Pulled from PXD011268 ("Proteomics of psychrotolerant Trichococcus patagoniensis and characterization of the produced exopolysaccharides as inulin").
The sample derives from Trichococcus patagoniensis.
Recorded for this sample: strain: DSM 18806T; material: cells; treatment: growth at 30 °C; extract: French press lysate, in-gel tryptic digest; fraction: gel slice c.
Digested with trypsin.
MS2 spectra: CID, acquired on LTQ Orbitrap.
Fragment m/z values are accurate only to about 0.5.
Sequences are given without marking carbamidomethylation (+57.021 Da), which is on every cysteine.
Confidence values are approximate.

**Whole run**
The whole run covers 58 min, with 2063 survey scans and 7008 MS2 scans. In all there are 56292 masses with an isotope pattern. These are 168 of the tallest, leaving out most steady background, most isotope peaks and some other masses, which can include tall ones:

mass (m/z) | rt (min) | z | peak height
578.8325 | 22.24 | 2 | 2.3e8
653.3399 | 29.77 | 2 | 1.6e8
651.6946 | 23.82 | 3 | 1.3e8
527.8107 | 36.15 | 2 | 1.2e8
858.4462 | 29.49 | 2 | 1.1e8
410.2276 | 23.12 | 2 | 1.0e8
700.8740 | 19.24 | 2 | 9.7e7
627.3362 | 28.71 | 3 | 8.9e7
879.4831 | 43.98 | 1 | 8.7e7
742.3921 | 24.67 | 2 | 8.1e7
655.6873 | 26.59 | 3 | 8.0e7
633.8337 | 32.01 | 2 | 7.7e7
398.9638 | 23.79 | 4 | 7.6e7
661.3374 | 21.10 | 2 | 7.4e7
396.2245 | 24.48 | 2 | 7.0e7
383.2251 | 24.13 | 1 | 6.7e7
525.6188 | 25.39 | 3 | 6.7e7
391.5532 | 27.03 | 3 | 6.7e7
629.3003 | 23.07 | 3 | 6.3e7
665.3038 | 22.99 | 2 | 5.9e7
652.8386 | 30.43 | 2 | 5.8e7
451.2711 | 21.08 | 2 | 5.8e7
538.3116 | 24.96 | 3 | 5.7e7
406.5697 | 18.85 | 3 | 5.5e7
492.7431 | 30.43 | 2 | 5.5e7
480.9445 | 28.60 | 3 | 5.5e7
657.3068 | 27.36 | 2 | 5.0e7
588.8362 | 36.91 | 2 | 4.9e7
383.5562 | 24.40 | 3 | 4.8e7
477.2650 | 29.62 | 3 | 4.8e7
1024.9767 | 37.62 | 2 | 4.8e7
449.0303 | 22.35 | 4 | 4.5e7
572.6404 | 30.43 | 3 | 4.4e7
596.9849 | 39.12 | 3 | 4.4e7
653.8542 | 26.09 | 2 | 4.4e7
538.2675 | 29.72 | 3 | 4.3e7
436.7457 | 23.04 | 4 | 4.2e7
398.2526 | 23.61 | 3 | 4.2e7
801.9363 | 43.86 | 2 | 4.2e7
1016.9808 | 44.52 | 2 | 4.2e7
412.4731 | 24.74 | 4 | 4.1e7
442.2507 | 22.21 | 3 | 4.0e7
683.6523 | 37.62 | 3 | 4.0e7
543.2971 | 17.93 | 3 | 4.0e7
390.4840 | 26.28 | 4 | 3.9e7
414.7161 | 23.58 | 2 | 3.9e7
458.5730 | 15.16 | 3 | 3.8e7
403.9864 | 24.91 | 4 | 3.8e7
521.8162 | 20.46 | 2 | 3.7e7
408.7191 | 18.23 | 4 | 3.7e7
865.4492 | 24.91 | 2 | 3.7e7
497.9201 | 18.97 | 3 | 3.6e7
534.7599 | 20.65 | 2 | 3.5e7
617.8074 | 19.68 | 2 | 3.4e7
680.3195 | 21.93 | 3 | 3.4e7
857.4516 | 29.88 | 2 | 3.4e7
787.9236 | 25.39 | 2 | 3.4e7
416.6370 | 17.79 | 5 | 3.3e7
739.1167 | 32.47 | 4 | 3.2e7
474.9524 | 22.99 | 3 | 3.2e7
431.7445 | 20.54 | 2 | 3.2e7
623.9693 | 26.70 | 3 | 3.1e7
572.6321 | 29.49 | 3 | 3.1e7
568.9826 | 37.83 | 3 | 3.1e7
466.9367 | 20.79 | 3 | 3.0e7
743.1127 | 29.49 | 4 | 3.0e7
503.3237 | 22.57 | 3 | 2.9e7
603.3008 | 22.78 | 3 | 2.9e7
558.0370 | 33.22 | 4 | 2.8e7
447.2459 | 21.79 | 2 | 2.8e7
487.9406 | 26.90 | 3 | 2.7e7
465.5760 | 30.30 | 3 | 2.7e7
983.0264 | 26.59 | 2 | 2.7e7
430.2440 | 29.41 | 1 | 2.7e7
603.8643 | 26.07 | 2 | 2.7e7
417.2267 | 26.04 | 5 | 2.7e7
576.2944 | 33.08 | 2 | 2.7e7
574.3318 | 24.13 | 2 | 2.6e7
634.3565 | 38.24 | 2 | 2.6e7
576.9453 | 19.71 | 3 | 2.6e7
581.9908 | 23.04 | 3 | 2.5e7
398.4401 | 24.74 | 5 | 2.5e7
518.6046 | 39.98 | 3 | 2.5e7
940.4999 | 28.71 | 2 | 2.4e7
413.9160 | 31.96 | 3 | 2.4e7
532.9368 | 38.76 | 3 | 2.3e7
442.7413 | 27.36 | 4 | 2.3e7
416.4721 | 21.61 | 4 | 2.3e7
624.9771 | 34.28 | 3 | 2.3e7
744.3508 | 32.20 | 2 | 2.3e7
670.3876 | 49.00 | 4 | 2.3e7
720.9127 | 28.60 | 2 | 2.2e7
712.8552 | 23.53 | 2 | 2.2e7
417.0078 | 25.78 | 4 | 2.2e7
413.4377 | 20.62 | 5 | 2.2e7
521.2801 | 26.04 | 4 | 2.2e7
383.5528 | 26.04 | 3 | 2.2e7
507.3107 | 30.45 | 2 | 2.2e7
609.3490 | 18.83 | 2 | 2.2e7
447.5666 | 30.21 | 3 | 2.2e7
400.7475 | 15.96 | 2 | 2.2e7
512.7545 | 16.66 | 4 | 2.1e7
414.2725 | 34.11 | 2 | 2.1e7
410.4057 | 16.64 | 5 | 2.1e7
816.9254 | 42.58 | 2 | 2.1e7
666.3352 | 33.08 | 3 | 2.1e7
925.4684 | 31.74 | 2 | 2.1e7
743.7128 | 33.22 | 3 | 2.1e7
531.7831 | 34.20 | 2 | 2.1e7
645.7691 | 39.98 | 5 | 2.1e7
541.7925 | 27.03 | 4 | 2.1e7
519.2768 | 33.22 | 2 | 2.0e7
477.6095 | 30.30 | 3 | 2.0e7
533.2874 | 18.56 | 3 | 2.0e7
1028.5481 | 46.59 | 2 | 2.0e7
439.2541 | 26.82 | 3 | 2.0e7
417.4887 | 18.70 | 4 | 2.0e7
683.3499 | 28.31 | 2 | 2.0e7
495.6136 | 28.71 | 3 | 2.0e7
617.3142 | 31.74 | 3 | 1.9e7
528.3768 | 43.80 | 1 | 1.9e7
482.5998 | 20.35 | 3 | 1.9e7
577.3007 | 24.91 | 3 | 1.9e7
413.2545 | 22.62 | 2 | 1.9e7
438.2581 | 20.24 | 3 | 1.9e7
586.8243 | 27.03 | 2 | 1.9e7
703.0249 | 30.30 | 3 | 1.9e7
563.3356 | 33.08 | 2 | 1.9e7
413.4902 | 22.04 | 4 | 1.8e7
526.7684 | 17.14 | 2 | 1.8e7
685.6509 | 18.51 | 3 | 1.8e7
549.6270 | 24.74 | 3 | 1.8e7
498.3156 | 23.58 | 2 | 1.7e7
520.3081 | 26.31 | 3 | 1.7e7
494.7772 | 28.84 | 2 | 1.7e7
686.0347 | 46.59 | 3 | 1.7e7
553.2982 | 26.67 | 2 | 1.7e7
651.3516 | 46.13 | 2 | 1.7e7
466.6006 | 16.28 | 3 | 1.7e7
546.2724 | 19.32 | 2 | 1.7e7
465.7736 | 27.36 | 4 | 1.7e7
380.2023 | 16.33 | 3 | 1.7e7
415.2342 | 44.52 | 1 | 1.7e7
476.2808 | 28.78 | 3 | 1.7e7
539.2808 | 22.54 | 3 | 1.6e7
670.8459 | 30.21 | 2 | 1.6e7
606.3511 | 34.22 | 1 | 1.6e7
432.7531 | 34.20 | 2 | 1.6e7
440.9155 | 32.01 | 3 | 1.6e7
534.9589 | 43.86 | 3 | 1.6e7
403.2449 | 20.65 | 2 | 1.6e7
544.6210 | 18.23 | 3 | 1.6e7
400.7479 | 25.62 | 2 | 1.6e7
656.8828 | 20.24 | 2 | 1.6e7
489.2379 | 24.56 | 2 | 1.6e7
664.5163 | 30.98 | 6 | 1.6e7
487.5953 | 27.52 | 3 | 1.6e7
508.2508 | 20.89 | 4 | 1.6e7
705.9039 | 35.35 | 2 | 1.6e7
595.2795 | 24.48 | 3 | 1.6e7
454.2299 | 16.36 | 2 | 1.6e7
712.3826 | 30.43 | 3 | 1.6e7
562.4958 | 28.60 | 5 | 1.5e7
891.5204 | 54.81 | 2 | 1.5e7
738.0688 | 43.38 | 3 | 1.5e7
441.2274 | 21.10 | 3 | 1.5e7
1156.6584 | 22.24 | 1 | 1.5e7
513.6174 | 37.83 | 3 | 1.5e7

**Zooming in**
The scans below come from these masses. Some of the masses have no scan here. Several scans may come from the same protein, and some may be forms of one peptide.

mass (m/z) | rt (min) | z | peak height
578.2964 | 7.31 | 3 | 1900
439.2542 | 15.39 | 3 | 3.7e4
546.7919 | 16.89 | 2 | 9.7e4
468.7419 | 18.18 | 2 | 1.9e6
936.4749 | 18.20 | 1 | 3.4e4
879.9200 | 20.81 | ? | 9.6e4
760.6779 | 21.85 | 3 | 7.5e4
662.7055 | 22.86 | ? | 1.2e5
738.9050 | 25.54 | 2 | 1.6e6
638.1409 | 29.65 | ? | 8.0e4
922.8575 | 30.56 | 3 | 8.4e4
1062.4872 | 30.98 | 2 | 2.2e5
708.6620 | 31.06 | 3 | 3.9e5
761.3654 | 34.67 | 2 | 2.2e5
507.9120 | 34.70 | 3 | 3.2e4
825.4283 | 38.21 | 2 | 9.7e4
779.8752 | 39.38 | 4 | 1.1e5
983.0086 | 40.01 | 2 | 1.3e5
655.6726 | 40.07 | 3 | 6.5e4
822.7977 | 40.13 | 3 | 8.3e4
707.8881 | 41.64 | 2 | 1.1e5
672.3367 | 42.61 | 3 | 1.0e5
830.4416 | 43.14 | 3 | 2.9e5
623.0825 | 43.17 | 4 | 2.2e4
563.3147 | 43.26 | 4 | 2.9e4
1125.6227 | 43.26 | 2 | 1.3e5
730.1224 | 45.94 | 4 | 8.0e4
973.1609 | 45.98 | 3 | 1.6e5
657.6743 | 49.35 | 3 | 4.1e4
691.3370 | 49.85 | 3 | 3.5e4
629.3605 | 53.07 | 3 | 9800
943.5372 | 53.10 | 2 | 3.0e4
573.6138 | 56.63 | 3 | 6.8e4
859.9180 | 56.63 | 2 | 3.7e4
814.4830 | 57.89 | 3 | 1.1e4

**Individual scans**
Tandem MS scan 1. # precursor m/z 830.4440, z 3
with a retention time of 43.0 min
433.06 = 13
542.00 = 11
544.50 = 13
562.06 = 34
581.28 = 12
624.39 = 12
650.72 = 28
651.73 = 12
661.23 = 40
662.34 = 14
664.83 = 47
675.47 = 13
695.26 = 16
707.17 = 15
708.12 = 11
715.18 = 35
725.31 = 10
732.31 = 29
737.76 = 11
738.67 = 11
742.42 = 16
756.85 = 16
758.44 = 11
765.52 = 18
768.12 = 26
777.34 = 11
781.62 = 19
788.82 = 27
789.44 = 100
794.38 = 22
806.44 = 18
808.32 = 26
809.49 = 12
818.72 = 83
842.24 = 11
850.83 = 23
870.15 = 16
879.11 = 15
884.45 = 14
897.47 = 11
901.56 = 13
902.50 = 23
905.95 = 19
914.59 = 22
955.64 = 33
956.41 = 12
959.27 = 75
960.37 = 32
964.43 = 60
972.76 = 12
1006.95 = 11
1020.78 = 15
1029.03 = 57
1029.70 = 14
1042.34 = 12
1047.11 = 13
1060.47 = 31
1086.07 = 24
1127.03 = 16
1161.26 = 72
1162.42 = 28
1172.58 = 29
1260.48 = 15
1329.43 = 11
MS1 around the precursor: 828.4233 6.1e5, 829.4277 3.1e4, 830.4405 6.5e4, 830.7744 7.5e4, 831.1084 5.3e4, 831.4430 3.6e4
Peak annotations: 433.06 (y4), 562.06 (y5 +E), 661.23 (y6 +V), 732.31 (y7 +A), 789.44 (y8 +G), 902.50 (y9 +L), 959.27 (y10 +G), 1060.47 (y11 +T), 581.28 (y12 2+ +T), 1260.48 (y13 +V), 768.12 (y16 2+ +GCG), 1047.11 (y21 2+), 1161.26 (y23 2+ +LD), 624.39 (b6), 695.26 (b7 +A), 808.32 (b8 +L), 1172.58 (b11 +FGC), 664.83 (b13 2+ +GV), 715.18 (b14 2+ +T), 794.38 (b16 2+ +TG), 850.83 (b17 2+ +L), 964.43 (b20 2+ +GAV), 1029.03 (b21 2+ +E), 1086.07 (b22 2+ +N), 884.45 (y9-H2O), 955.64 (b9 or b20-H2O 2+), 662.34 (y6 isotope), 809.49 (b8 isotope), 960.37 (y10 isotope)
Hits: {"APLDKVALFGCGVTTGLGAVENTAK": "99%"}

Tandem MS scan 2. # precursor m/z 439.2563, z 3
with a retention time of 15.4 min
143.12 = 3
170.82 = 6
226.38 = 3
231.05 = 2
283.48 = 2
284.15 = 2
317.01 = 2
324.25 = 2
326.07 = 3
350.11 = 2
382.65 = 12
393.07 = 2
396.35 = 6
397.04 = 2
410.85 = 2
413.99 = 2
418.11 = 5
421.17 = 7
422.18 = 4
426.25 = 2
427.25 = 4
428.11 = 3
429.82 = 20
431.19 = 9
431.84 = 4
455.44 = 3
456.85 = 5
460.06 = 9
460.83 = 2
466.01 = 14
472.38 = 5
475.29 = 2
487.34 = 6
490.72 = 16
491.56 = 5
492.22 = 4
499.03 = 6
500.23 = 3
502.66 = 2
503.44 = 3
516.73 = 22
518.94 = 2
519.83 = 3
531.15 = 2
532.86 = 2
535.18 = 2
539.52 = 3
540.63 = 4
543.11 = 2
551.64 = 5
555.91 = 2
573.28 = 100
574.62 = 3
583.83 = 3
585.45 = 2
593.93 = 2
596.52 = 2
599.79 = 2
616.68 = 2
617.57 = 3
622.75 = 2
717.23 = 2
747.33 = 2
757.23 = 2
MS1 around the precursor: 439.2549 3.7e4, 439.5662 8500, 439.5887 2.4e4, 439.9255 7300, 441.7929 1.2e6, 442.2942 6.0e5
Peak annotations: 460.06 (y8 2+), 516.73 (y9 2+ +I), 573.28 (y10 2+ +I), 382.65 (y10 3+), 429.82 (b9-H2O 2+)
Hits: {"AVIIATGSYHRK": "99%"}

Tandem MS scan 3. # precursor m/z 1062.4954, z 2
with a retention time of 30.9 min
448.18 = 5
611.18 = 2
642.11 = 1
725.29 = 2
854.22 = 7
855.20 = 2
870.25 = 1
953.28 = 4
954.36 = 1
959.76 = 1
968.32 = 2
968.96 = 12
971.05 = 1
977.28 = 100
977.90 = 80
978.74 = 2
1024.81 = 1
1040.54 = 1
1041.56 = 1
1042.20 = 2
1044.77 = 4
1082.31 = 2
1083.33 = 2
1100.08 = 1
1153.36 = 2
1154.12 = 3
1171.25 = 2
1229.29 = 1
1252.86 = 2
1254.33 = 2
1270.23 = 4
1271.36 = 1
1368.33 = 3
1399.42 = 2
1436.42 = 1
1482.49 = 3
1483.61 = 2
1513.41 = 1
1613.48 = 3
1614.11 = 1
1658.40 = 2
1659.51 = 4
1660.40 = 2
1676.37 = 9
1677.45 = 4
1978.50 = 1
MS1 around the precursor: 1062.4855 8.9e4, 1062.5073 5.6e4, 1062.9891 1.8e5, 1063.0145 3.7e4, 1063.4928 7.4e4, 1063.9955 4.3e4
Peak annotations: 448.18 (y4), 611.18 (y5 +Y), 725.29 (y6 +N), 854.22 (y7 +E), 1082.31 (y9 +EV), 1254.33 (y11 +TA), 1368.33 (y12 +N), 1482.49 (y13 +N), 1613.48 (y14 +M), 977.28 (y18 2+), 642.11 (b7), 1042.20 (b11), 1171.25 (b12 +E), 1270.23 (b13 +V), 1399.42 (b14 +E), 1676.37 (b16 +NY), 968.32 (y18-H2O 2+), 1154.12 (b12-NH3), 1659.51 (b16-NH3), 855.20 (y7 isotope), 1083.33 (y9 isotope), 1271.36 (b13 isotope), 1483.61 (y13 isotope), 1660.40 (b16-NH3 isotope), 1677.45 (b16 isotope)
Hits: {"GIPGGEMNNTAEVENYPGFK": "99%"}

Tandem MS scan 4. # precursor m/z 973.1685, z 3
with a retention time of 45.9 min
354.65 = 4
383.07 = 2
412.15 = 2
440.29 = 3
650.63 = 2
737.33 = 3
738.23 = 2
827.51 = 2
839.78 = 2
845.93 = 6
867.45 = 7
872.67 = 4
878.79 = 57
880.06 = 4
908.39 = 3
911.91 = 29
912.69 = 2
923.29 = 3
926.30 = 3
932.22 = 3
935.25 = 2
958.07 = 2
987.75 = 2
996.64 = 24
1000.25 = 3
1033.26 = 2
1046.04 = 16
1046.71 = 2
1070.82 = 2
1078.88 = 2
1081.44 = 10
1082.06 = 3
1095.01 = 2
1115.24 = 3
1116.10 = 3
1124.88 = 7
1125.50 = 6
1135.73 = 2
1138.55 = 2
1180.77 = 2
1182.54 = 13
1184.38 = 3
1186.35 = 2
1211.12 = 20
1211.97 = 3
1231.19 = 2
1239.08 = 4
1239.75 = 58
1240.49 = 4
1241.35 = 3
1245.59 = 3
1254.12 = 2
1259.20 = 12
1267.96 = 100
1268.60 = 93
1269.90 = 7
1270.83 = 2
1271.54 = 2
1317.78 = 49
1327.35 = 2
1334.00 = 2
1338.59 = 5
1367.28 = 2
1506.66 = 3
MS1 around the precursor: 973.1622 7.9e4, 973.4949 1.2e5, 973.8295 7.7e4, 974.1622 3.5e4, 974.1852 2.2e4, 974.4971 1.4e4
Peak annotations: 737.33 (y6), 867.45 (y15 2+), 932.22 (y16 2+ +E), 996.64 (y17 2+ +E), 1046.04 (y18 2+ +V), 1081.44 (y19 2+ +A), 1182.54 (y21 2+ +DS), 1211.12 (y22 2+ +G), 1239.75 (y23 2+ +G), 1267.96 (y24 2+ +G), 1317.78 (y25 2+ +V), 878.79 (y25 3+), 1367.28 (y26 2+ +V), 911.91 (y26 3+), 440.29 (b5), 827.51 (b10), 1254.12 (b25 2+), 1259.20 (y24-H2O 2+), 908.39 (b11-H2O)
Hits: {"LAVVGGGDSAVEEGTYLTQFADVNIVHR": "99%"}

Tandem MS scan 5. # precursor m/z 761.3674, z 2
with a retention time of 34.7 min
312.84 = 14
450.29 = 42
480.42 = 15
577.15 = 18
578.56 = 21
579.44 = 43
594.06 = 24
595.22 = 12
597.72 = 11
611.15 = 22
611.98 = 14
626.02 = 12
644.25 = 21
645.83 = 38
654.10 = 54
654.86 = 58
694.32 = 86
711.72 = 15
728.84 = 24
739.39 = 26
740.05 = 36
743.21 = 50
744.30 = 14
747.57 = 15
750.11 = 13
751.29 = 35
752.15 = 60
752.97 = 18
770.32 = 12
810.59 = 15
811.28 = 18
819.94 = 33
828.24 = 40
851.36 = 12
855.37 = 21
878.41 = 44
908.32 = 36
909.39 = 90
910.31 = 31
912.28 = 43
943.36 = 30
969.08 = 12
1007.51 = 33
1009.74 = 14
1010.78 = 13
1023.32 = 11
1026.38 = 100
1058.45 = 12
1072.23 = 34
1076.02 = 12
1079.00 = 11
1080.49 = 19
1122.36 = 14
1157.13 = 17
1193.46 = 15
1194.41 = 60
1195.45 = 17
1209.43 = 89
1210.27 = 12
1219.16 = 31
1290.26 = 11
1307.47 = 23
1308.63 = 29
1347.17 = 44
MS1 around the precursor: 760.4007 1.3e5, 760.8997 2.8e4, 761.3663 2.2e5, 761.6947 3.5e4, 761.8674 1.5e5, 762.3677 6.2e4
Peak annotations: 450.29 (y3 +FQR), 579.44 (y4 +E), 694.32 (y5 +D), 878.41 (y7 +LA), 1007.51 (y8 +E), 1122.36 (y9 +D), 1209.43 (y10 +S), 1308.63 (y11 +V), 654.86 (y11 2+), 711.72 (y12 2+ +N), 644.25 (b6), 828.24 (b8 +LA), 943.36 (b9 +D), 1072.23 (b10 +E), 739.39 (b7-H2O), 811.28 (b8-NH3), 752.15 (precursor-H2O 2+), 1210.27 (y10 isotope)
Hits: {"VNVSDELADEFQR": "99%"}

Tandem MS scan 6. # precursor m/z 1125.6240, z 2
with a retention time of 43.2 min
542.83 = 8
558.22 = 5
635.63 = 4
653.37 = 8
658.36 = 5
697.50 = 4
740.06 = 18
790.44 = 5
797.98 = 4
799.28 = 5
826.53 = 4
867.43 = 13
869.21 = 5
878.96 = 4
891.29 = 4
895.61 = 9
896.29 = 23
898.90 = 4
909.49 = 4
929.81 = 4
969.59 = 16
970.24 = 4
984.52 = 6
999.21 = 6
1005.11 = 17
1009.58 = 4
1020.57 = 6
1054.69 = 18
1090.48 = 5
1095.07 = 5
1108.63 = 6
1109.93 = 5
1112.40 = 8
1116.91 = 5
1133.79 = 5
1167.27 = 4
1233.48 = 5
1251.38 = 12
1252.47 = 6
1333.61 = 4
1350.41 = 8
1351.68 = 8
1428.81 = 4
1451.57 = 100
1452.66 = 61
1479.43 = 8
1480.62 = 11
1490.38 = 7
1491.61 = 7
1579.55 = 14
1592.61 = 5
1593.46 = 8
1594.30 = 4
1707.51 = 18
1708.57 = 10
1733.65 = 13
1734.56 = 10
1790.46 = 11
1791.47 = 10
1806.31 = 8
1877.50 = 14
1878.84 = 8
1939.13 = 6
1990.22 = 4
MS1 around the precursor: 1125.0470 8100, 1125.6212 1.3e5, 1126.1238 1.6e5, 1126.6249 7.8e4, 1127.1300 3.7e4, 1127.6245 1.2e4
Peak annotations: 542.83 (y5), 999.21 (y9), 1112.40 (y10 +I), 1451.57 (y13 +PLE), 1579.55 (y14 +K), 790.44 (y14 2+), 1733.65 (y16 +PG), 867.43 (y16 2+), 895.61 (y17 2+ +G), 969.59 (y18 2+ +F), 1005.11 (y19 2+ +A), 1054.69 (y20 2+ +V), 799.28 (b9), 896.29 (b10 +P), 1251.38 (b13 +LEI), 1350.41 (b14 +V), 1479.43 (b15 +E), 740.06 (b15 2+), 1592.61 (b16 +I), 1707.51 (b17 +D), 1233.48 (b13-H2O), 1333.61 (b14-NH3), 1252.47 (b13 isotope), 1452.66 (y13 isotope), 1708.57 (b17 isotope), 1734.56 (y16 isotope)
Hits: {"AAVAFGPGKPLEIVEIDVAEPK": "99%"}

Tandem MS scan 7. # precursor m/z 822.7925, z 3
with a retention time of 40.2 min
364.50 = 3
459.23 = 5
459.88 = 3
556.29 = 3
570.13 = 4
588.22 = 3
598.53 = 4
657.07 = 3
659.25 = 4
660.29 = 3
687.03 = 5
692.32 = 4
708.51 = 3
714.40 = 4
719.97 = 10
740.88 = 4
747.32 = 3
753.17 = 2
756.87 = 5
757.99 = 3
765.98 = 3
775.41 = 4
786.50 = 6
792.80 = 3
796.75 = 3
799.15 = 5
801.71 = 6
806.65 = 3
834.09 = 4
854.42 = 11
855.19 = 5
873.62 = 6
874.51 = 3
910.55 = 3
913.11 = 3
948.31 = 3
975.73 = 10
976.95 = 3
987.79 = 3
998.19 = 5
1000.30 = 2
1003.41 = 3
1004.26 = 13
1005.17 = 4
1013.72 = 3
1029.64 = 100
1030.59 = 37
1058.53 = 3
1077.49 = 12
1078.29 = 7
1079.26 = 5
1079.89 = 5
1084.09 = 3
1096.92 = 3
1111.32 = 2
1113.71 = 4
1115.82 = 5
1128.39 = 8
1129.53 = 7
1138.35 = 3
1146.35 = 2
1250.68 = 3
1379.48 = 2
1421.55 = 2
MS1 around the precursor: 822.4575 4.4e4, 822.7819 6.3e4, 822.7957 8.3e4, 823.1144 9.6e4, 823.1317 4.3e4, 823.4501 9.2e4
Peak annotations: 459.23 (y4), 873.62 (y8), 834.09 (y15 2+), 1077.49 (y20 2+), 854.42 (b17 2+), 1004.26 (b20 2+ +VAE), 719.97 (y13-H2O 2+), 874.51 (y8 isotope)
Hits: {"AAVAFGPGKPLEIVEIDVAEPKSK as its M+1 isotope": "85%"}

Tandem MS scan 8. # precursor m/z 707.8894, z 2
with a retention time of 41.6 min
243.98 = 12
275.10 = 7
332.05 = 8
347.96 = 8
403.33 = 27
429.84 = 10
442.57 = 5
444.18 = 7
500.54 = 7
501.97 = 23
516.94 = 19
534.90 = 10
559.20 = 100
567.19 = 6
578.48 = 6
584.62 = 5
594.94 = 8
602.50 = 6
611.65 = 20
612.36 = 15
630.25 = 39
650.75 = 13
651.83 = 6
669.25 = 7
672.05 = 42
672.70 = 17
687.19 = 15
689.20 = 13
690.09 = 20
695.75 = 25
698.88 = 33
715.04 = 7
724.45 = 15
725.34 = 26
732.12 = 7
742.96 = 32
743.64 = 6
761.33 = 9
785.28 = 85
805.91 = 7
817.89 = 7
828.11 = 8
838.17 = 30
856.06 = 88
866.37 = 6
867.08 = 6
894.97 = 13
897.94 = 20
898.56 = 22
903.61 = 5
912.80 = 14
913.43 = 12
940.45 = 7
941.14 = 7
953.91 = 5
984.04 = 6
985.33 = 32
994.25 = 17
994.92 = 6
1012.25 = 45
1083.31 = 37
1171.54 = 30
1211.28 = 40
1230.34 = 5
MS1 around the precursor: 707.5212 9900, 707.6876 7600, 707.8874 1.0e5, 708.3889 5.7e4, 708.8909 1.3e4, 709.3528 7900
Peak annotations: 275.10 (y3 +AGK), 332.05 (y4 +G), 501.97 (y6 +VA), 559.20 (y7 +G), 672.05 (y8 +I), 785.28 (y9 +I), 898.56 (y10 +I), 985.33 (y11 +S), 1171.54 (y13 +GE), 243.98 (b2 +GW), 429.84 (b4 +GE), 516.94 (b5 +S), 630.25 (b6 +I), 742.96 (b7 +I), 856.06 (b8 +I), 913.43 (b9 +G), 1012.25 (b10 +V), 1083.31 (b11 +A), 1211.28 (b13 +GA), 838.17 (b8-H2O), 994.25 (b10-H2O), 715.04 (a7), 828.11 (a8), 698.88 (precursor-H2O 2+)
Hits: {"GWGESIIIGVAGAGK": "99%"}

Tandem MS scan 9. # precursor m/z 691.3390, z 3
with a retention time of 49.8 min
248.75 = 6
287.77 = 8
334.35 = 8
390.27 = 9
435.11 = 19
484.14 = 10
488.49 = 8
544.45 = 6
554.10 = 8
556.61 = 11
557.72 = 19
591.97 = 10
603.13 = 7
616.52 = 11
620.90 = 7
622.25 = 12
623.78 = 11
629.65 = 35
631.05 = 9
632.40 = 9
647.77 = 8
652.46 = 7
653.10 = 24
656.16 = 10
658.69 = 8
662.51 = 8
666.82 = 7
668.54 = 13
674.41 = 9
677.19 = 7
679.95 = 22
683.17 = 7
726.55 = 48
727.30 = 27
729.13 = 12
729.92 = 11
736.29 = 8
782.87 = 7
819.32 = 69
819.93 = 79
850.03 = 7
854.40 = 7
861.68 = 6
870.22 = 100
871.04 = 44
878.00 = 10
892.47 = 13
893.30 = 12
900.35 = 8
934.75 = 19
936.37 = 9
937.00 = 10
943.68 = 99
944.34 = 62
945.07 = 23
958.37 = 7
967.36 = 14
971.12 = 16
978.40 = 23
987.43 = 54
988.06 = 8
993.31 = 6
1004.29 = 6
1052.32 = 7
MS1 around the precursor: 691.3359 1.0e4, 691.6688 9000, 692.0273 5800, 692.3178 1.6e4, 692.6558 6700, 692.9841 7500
Peak annotations: 632.40 (y6), 726.55 (y13 2+), 819.32 (y14 2+ +W), 870.22 (y15 2+ +T), 943.68 (y16 2+ +F), 629.65 (y16 3+), 987.43 (y17 2+ +S), 658.69 (y17 3+), 334.35 (b3 +VSF), 435.11 (b4 +T), 736.29 (b6 +WD), 616.52 (y11-H2O 2+)
Hits: {"VSFTWDSFVEEIKGDGQK": "90%"}

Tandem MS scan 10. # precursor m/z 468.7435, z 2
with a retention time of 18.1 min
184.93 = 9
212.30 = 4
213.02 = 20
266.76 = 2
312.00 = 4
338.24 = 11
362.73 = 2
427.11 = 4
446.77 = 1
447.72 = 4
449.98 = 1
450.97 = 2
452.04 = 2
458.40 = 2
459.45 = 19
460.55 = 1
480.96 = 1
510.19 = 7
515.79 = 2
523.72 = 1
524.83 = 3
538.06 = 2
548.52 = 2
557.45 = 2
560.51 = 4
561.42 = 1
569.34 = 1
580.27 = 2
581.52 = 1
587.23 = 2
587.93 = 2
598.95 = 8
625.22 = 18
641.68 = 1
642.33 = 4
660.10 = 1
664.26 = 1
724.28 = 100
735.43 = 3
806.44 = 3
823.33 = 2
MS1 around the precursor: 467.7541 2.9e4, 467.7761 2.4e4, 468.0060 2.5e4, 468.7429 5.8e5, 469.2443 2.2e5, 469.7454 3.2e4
Peak annotations: 338.24 (y2 +YR), 510.19 (y4 +GD), 625.22 (y5 +D), 724.28 (y6 +V), 823.33 (y7 +V), 213.02 (b2 +IV), 312.00 (b3 +V), 427.11 (b4 +D), 806.44 (y7-NH3), 184.93 (a2), 459.45 (precursor-H2O 2+)
Hits: {"IVVDGDYR": "99%"}

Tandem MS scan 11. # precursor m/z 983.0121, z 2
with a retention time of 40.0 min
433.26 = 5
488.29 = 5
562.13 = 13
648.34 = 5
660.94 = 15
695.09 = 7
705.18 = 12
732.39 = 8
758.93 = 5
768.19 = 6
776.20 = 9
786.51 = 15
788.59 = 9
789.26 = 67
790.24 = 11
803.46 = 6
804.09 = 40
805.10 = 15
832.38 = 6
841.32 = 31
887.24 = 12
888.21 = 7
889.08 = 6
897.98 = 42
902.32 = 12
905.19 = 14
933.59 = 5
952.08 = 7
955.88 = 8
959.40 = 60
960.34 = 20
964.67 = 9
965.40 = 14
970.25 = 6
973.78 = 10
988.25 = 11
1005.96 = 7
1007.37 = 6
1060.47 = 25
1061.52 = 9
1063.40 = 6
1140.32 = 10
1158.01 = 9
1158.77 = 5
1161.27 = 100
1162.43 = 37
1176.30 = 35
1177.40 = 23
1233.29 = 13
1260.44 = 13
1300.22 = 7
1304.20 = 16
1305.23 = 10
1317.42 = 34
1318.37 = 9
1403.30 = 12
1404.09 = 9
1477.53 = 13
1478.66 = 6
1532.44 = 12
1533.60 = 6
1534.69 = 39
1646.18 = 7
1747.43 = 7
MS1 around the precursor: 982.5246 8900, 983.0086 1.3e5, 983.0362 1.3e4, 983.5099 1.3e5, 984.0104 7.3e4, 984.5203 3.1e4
Compared with scan 1, the neutral mass is about 524.30 Da lighter. Shared peaks include that scan's y5, y6, y8, y9, y10, y11 and y13.
Peak annotations: 562.13 (y5), 660.94 (y6 +V), 789.26 (y8 +GA), 902.32 (y9 +L), 959.40 (y10 +G), 1060.47 (y11 +T), 1161.27 (y12 +T), 1260.44 (y13 +V), 1317.42 (y14 +G), 1477.53 (y15 +C), 1534.69 (y16 +G), 841.32 (y17 2+ +F), 897.98 (y18 2+ +L), 705.18 (b7), 804.09 (b8 +V), 905.19 (b9 +T), 1063.40 (b11 +TG), 1176.30 (b12 +L), 1233.29 (b13 +G), 1304.20 (b14 +A), 1403.30 (b15 +V), 1532.44 (b16 +E), 1747.43 (b18 +NT), 832.38 (y17-H2O 2+), 887.24 (b9-H2O), 988.25 (b10-H2O), 776.20 (a8), 973.78 (precursor-H2O 2+), 790.24 (y8 isotope), 805.10 (b8 isotope), 888.21 (b9-H2O isotope), 960.34 (y10 isotope), 1061.52 (y11 isotope), 1162.43 (y12 isotope), 1177.40 (b12 isotope), 1305.23 (b14 isotope), 1318.37 (y14 isotope), 1478.66 (y15 isotope), 1533.60 (b16 isotope)
Hits: {"VALFGCGVTTGLGAVENTAK": "99%"}

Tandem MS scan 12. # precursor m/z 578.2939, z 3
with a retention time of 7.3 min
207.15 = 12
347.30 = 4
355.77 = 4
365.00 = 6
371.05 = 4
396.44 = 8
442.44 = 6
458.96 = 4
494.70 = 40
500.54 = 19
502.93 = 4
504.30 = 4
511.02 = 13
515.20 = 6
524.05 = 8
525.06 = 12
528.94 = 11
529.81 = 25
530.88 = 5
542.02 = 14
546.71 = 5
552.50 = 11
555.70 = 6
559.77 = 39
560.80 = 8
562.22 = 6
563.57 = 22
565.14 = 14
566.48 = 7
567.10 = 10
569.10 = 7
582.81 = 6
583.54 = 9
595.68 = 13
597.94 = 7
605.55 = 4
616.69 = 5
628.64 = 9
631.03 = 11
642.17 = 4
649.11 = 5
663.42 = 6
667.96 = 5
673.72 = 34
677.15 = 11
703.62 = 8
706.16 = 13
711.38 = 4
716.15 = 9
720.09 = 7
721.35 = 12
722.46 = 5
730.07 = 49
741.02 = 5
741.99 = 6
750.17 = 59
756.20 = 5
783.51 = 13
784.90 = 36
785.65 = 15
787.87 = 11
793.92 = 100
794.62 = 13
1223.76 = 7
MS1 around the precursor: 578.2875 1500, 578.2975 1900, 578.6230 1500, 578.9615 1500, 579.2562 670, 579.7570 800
Peak annotations: 525.06 (y4), 442.44 (y7 2+ +TQE), 642.17 (y10 2+ +DRE), 706.16 (y11 2+ +K), 750.17 (y12 2+ +S), 500.54 (y12 3+), 785.65 (y13 2+ +A), 565.14 (b5), 721.35 (b6 +R), 673.72 (b11 2+), 730.07 (b12 2+ +L), 793.92 (b13 2+ +Q), 529.81 (b13 3+), 371.05 (y3-NH3), 595.68 (b10-H2O 2+), 207.15 (a2), 722.46 (b6 isotope)
Hits: {"YASKDRETQEHLQK": "99%"}

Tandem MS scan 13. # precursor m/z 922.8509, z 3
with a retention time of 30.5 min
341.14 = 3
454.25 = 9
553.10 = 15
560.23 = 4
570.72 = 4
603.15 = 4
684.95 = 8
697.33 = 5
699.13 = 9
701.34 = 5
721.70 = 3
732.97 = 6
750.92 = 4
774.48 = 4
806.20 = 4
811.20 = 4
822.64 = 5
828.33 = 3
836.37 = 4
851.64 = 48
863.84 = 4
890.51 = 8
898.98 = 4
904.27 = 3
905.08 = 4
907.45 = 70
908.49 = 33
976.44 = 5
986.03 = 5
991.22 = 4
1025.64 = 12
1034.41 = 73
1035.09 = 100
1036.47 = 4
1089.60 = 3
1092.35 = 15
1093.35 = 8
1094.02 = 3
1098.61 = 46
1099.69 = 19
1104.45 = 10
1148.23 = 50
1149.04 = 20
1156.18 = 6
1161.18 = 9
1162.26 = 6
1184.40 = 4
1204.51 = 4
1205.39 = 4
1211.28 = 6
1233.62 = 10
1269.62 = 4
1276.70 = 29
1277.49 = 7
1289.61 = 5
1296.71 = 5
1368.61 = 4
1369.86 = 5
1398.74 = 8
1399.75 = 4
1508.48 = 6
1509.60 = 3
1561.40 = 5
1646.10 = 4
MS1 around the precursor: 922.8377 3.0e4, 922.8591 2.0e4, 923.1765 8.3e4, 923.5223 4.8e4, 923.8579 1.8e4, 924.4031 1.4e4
Peak annotations: 560.23 (y5), 697.33 (y6 +H), 907.45 (y8 +PI), 1092.35 (y10 +GK), 1368.61 (y12 +YL), 898.98 (y16 2+), 986.03 (y18 2+ +SS), 1034.41 (y19 2+ +P), 1098.61 (y20 2+ +K), 1148.23 (y21 2+ +V), 1204.51 (y22 2+ +L), 1233.62 (y23 2+ +G), 1276.70 (y24 2+ +S), 851.64 (y24 3+), 699.13 (b7), 1269.62 (b13), 1398.74 (b14 +E), 1104.45 (b21 2+), 1161.18 (b22 2+ +N), 1296.71 (b25 2+ +VAT), 1025.64 (y19-H2O 2+), 553.10 (b6-H2O), 454.25 (y8 2+ or b5-H2O), 908.49 (y8 isotope), 1093.35 (y10 isotope), 1399.75 (b14 isotope)
Hits: {"TISGLVKPSSGEIEYLGKPIHNVATR": "99%"}

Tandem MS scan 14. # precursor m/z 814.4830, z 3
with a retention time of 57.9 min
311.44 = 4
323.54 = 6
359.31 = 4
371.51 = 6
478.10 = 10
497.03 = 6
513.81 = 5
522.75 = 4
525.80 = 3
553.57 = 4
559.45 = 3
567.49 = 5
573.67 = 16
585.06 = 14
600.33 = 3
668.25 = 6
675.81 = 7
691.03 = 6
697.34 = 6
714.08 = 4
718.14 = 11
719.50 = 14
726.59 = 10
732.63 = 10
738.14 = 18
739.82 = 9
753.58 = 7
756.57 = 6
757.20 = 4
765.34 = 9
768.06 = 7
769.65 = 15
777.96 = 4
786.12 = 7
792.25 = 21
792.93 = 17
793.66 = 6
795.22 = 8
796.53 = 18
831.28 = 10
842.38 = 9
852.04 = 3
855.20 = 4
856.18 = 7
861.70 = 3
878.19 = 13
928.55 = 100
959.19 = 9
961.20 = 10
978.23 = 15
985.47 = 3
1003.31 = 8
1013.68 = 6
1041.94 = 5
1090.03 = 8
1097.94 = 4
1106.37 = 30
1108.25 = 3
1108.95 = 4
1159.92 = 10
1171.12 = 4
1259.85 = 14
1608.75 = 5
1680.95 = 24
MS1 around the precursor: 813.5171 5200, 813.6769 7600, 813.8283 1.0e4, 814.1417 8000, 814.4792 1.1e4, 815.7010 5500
Peak annotations: 573.67 (y5), 513.81 (y10 2+), 691.03 (y14 2+), 719.50 (y15 2+ +G), 842.38 (y17 2+ +VF), 928.55 (y19 2+ +TA), 978.23 (y20 2+ +V), 1013.68 (y21 2+ +A), 1106.37 (y23 2+ +EG), 738.14 (y23 3+), 1171.12 (y24 2+ +E), 585.06 (b6), 757.20 (b8 +TA), 1003.31 (b10 +VF), 985.47 (b10-H2O), 792.93 (b17 2+ or y16 2+), 878.19 (y18 2+ or b19 2+)
Hits: {"VEEGAVTAVFGLGAIGLAVIQGLKK as its M+1 isotope": "99%"}

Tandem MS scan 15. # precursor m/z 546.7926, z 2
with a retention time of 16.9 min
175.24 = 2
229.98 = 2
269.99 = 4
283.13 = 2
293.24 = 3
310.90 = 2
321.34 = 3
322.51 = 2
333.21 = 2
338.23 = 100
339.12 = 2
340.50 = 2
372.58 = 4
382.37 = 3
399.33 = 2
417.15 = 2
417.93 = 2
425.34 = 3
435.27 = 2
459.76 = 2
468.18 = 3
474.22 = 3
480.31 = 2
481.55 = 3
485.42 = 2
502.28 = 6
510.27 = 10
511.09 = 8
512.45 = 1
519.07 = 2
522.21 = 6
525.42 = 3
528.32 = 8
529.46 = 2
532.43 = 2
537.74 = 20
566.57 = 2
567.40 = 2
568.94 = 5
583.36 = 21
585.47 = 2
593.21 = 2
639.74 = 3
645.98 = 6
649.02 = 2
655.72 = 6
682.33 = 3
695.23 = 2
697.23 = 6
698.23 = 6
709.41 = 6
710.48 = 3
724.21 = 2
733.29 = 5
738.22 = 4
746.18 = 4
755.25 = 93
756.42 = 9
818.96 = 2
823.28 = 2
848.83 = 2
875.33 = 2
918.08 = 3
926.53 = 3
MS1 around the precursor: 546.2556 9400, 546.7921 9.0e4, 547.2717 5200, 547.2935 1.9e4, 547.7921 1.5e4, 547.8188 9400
Compared with scan 10, the neutral mass is about 156.10 Da heavier. The peaks in common include that scan's y2 and y4. Shifted by that mass: scan 10's b4 to 583.36 (b5 here).
Peak annotations: 338.23 (y2 +YR), 510.27 (y4 +GD), 583.36 (b5), 755.25 (b7 +GD), 537.74 (precursor-H2O 2+), 756.42 (b7 isotope)
Hits: {"RIVVDGDYR": "99%"}

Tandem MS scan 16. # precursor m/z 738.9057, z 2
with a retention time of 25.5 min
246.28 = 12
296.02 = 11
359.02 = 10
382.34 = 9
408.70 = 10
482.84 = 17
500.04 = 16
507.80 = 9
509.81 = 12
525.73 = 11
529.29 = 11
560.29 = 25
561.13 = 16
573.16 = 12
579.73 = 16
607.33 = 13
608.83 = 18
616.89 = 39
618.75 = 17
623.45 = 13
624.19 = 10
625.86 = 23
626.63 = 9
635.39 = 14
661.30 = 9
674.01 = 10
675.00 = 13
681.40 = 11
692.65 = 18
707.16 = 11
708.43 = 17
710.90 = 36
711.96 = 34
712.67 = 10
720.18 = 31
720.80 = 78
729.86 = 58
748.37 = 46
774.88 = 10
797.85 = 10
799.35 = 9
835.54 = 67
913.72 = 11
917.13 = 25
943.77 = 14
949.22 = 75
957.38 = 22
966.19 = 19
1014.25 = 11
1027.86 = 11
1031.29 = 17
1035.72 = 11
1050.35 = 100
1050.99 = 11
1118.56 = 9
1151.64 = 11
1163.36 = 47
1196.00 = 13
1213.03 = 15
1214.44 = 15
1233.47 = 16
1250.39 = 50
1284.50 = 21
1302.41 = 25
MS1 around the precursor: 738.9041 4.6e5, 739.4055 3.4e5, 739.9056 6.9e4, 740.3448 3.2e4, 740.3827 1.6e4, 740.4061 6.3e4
Peak annotations: 359.02 (y3 +LAR), 560.29 (y5 +NS), 661.30 (y6 +T), 748.37 (y7 +S), 835.54 (y8 +S), 949.22 (y9 +N), 1050.35 (y10 +T), 525.73 (y10 2+), 1163.36 (y11 +I), 1250.39 (y12 +S), 625.86 (y12 2+), 917.13 (b9), 1031.29 (b10 +N), 1302.41 (b13 +SLA), 1233.47 (y12-NH3), 296.02 (b3-H2O), 624.19 (b6-H2O), 1014.25 (b10-NH3), 1214.44 (b12-NH3), 1284.50 (b13-H2O), 500.04 (a5), 729.86 (precursor-H2O 2+)
Hits: {"IISITNSSTNSLAR": "99%"}

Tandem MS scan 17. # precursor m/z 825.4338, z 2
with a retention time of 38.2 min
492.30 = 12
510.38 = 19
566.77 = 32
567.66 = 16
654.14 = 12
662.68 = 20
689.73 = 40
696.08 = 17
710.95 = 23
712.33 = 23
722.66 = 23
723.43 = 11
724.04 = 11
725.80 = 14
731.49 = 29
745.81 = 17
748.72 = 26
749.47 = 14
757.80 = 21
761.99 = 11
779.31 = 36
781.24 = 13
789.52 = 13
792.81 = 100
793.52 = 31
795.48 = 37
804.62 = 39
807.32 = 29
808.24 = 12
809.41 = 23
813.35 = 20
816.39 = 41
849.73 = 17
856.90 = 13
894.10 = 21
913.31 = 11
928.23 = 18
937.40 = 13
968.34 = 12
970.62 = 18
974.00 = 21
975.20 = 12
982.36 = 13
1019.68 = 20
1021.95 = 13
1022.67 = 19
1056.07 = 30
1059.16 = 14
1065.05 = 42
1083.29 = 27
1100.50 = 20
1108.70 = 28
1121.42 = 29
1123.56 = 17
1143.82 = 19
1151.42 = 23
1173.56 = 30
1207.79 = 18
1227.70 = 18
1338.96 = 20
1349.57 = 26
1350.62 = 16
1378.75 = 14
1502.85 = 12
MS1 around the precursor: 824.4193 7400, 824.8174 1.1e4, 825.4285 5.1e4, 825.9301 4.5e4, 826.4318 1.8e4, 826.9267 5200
Peak annotations: 510.38 (y4), 795.48 (y7 +DLG), 1151.42 (y10 +ENL), 1378.75 (y12 +VQ), 689.73 (y12 2+), 1083.29 (b10), 1227.70 (b12 +GS), 816.39 (precursor-H2O 2+)
Hits: {"GLTVQENLDLGSFTR": "99%"}

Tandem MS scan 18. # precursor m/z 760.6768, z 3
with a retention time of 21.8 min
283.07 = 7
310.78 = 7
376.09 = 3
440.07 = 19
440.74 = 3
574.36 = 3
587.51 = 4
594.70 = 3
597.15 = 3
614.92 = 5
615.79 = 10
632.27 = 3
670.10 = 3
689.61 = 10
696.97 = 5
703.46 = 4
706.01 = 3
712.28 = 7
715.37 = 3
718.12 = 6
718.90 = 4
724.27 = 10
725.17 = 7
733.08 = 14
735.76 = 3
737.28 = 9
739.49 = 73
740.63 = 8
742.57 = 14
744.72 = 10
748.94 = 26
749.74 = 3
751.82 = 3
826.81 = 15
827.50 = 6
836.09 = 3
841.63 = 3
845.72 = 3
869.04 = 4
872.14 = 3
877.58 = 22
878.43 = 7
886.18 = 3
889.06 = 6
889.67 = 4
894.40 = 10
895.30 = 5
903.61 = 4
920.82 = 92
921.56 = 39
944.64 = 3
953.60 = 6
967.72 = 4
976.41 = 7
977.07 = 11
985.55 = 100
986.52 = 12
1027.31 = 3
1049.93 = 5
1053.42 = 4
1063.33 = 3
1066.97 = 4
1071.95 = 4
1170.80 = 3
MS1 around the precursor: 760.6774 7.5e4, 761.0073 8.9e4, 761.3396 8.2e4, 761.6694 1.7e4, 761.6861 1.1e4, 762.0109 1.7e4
Peak annotations: 574.36 (y5), 737.28 (y6 +Y), 615.79 (y11 2+), 689.61 (y12 2+ +F), 826.81 (y14 2+ +M(+15.99)Q), 877.58 (y15 2+ +T), 920.82 (y16 2+ +S), 985.55 (y17 2+ +E), 1066.97 (y18 2+ +Y), 440.07 (b3 +M(+15.99)YE), 1053.42 (b18 2+), 886.18 (b7-NH3), 283.07 (a2), 744.72 (y13-H2O 2+ or y13-NH3 2+)
Hits: {"M(+15.99)YESTM(+15.99)QFGAEHVYGDVKR": "99%"}

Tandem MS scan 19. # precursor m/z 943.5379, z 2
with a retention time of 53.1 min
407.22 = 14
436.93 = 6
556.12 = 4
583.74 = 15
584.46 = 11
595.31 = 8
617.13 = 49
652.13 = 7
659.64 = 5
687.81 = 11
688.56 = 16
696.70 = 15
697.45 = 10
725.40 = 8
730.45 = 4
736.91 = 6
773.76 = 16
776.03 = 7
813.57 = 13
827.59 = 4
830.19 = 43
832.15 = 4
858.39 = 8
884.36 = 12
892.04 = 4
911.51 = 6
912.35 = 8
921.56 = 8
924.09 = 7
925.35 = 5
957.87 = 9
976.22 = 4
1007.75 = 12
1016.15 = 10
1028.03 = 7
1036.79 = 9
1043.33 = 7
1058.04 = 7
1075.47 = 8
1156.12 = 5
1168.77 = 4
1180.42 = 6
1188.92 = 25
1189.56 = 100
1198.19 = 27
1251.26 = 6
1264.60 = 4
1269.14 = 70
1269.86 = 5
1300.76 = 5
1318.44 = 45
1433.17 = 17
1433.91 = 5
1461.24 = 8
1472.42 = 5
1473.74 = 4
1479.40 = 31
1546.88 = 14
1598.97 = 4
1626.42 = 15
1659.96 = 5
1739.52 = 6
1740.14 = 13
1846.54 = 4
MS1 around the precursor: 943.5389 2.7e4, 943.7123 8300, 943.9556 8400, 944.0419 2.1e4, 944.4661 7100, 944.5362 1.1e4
Peak annotations: 407.22 (y3 +FIK), 617.13 (y5 +PI), 688.56 (y6 +A), 858.39 (y8 +GL), 1189.56 (y11 +PSM(+15.99)), 595.31 (y11 2+), 1318.44 (y12 +E), 1546.88 (y14 +LD), 773.76 (y14 2+), 1659.96 (y15 +L), 830.19 (y15 2+), 697.45 (b6), 1479.40 (b14), 1075.47 (y10-NH3), 1300.76 (y12-H2O), 1180.42 (b11-H2O)
Hits: {"LLLLDEPSM(+15.99)GLAPIFIK": "99%"}

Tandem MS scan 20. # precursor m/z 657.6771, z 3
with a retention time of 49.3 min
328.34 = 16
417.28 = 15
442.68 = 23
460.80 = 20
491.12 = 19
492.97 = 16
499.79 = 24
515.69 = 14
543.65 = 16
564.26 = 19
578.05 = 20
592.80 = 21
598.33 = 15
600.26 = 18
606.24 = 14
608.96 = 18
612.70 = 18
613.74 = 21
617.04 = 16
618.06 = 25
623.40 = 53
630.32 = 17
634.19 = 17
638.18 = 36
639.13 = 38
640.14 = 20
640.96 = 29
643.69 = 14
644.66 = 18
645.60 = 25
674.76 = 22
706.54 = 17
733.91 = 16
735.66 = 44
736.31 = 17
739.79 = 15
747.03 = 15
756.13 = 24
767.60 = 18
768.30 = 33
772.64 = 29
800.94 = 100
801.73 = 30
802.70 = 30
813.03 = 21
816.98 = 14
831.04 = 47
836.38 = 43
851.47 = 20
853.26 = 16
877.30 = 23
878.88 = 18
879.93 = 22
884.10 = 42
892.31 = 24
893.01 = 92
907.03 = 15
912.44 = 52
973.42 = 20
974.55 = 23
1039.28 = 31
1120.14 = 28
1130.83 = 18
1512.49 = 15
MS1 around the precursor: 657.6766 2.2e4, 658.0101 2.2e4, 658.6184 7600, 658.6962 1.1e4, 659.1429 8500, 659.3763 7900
Peak annotations: 623.40 (y5), 736.31 (y6 +L), 851.47 (y7 +D), 499.79 (y8 2+ +F), 564.26 (y10 2+ +GA), 735.66 (y13 2+ +ELT), 836.38 (y15 2+ +TT), 893.01 (y16 2+ +I), 973.42 (b10), 674.76 (b13 2+ +FDL), 877.30 (b16 2+ +YNQ), 606.24 (y5-NH3), 884.10 (y16-H2O 2+)
Hits: {"SVITTELTGAFDLYNQAK": "90%"}

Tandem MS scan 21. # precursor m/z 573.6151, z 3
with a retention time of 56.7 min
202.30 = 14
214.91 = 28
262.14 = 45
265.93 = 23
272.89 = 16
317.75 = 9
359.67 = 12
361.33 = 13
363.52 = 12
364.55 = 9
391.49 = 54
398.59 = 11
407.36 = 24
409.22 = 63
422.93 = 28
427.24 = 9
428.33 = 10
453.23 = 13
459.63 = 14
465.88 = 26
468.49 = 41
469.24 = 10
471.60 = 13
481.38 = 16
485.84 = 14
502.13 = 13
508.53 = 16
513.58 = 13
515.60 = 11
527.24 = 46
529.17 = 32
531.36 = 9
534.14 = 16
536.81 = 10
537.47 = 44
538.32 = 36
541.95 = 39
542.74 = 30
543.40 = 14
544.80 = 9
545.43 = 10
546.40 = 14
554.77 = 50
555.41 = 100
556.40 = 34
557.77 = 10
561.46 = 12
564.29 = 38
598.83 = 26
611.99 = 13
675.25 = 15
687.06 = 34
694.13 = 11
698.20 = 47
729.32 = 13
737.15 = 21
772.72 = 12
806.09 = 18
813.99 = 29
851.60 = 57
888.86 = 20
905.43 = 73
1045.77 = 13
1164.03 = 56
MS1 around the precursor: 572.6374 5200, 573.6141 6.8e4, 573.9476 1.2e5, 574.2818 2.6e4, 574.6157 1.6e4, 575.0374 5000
Peak annotations: 262.14 (y2 +SR), 409.22 (y3 +F), 737.15 (y12 2+), 564.29 (b5), 905.43 (b8 +EIV), 453.23 (b8 2+), 729.32 (b12 2+), 675.25 (b6-H2O)
Hits: {"VFETSEIVEEFFSR": "99%"}

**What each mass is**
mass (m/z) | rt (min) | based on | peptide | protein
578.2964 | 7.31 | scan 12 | YASKDRETQEHLQK | yidC
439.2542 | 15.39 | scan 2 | AVIIATGSYHRK | Thioredoxin reductase (A0A2T5IMF8)
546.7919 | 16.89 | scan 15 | RIVVDGDYR | Thioredoxin reductase (A0A2T5IMF8)
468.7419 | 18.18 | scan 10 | IVVDGDYR | Thioredoxin reductase (A0A2T5IMF8)
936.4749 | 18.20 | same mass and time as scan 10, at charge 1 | IVVDGDYR | Thioredoxin reductase (A0A2T5IMF8)
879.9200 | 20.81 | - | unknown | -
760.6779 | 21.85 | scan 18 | M(+15.99)YESTM(+15.99)QFGAEHVYGDVKR | Thioredoxin reductase (A0A2T5IMF8)
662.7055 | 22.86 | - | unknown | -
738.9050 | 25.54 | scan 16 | IISITNSSTNSLAR | RpiR family transcriptional regulator (A0A2T5IDC1)
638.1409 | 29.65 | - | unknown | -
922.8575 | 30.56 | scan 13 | TISGLVKPSSGEIEYLGKPIHNVATR | Amino acid/amide ABC transporter ATP-binding protein 2 (HAAT family) (A0A2T5IMB4)
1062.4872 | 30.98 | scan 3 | GIPGGEMNNTAEVENYPGFK | Thioredoxin reductase (A0A2T5IMF8)
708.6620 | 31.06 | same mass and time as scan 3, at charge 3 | GIPGGEMNNTAEVENYPGFK | Thioredoxin reductase (A0A2T5IMF8)
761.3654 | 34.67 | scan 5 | VNVSDELADEFQR | DGQHR domain-containing protein (A0A2T5IL02)
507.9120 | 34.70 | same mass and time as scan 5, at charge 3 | VNVSDELADEFQR | DGQHR domain-containing protein (A0A2T5IL02)
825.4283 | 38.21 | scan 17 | GLTVQENLDLGSFTR | Amino acid/amide ABC transporter ATP-binding protein 2 (HAAT family) (A0A2T5IMB4)
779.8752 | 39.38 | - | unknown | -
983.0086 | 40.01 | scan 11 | VALFGCGVTTGLGAVENTAK | S-(hydroxymethyl)glutathione dehydrogenase (A0A2T5INK7)
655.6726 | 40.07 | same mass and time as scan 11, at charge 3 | VALFGCGVTTGLGAVENTAK | S-(hydroxymethyl)glutathione dehydrogenase (A0A2T5INK7)
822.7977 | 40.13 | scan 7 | AAVAFGPGKPLEIVEIDVAEPKSK as its M+1 isotope | S-(hydroxymethyl)glutathione dehydrogenase (A0A2T5INK7)
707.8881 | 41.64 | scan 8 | GWGESIIIGVAGAGK | S-(hydroxymethyl)glutathione dehydrogenase (A0A2T5INK7)
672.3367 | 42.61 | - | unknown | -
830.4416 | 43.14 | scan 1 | APLDKVALFGCGVTTGLGAVENTAK | S-(hydroxymethyl)glutathione dehydrogenase (A0A2T5INK7)
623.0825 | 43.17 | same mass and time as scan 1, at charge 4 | APLDKVALFGCGVTTGLGAVENTAK | S-(hydroxymethyl)glutathione dehydrogenase (A0A2T5INK7)
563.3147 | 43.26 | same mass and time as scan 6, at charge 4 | AAVAFGPGKPLEIVEIDVAEPK | S-(hydroxymethyl)glutathione dehydrogenase (A0A2T5INK7)
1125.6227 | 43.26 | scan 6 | AAVAFGPGKPLEIVEIDVAEPK | S-(hydroxymethyl)glutathione dehydrogenase (A0A2T5INK7)
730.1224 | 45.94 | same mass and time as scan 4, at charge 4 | LAVVGGGDSAVEEGTYLTQFADVNIVHR | Thioredoxin reductase (A0A2T5IMF8)
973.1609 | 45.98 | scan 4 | LAVVGGGDSAVEEGTYLTQFADVNIVHR | Thioredoxin reductase (A0A2T5IMF8)
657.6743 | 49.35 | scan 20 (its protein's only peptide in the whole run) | SVITTELTGAFDLYNQAK | Lipoprotein (A0A2T5IJM7) (rests on one peptide)
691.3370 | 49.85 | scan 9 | VSFTWDSFVEEIKGDGQK | Thioredoxin reductase (A0A2T5IMF8)
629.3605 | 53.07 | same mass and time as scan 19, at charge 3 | LLLLDEPSM(+15.99)GLAPIFIK | Amino acid/amide ABC transporter ATP-binding protein 2 (HAAT family) (A0A2T5IMB4)
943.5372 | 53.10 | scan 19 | LLLLDEPSM(+15.99)GLAPIFIK | Amino acid/amide ABC transporter ATP-binding protein 2 (HAAT family) (A0A2T5IMB4)
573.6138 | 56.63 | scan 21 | VFETSEIVEEFFSR | RpiR family transcriptional regulator (A0A2T5IDC1)
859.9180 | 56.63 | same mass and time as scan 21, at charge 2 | VFETSEIVEEFFSR | RpiR family transcriptional regulator (A0A2T5IDC1)
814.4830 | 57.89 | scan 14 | VEEGAVTAVFGLGAIGLAVIQGLKK as its M+1 isotope | S-(hydroxymethyl)glutathione dehydrogenase (A0A2T5INK7)

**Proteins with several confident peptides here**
- Scans 1, 6, 7, 8, 11 and 14: 6 peptides of S-(hydroxymethyl)glutathione dehydrogenase (C8U37_10426, A0A2T5INK7). These scans cover residues 5-28, 159-208 and 280-294 of its 371 residues.
- Scans 2, 3, 4, 9, 10, 15 and 18: 7 peptides of Thioredoxin reductase (C8U37_106132, A0A2T5IMF8). These scans cover residues 39-58, 69-95, 108-119, 149-176 and 196-213 of its 323 residues.
- Scans 13, 17 and 19: 3 peptides of Amino acid/amide ABC transporter ATP-binding protein 2 (HAAT family) (C8U37_106105, A0A2T5IMB4). These scans cover residues 46-71, 90-104 and 155-171 of its 234 residues.
- Scans 16 and 21: 2 peptides of RpiR family transcriptional regulator (C8U37_12049, A0A2T5IDC1). These scans cover residues 78-91 and 188-201 of its 251 residues.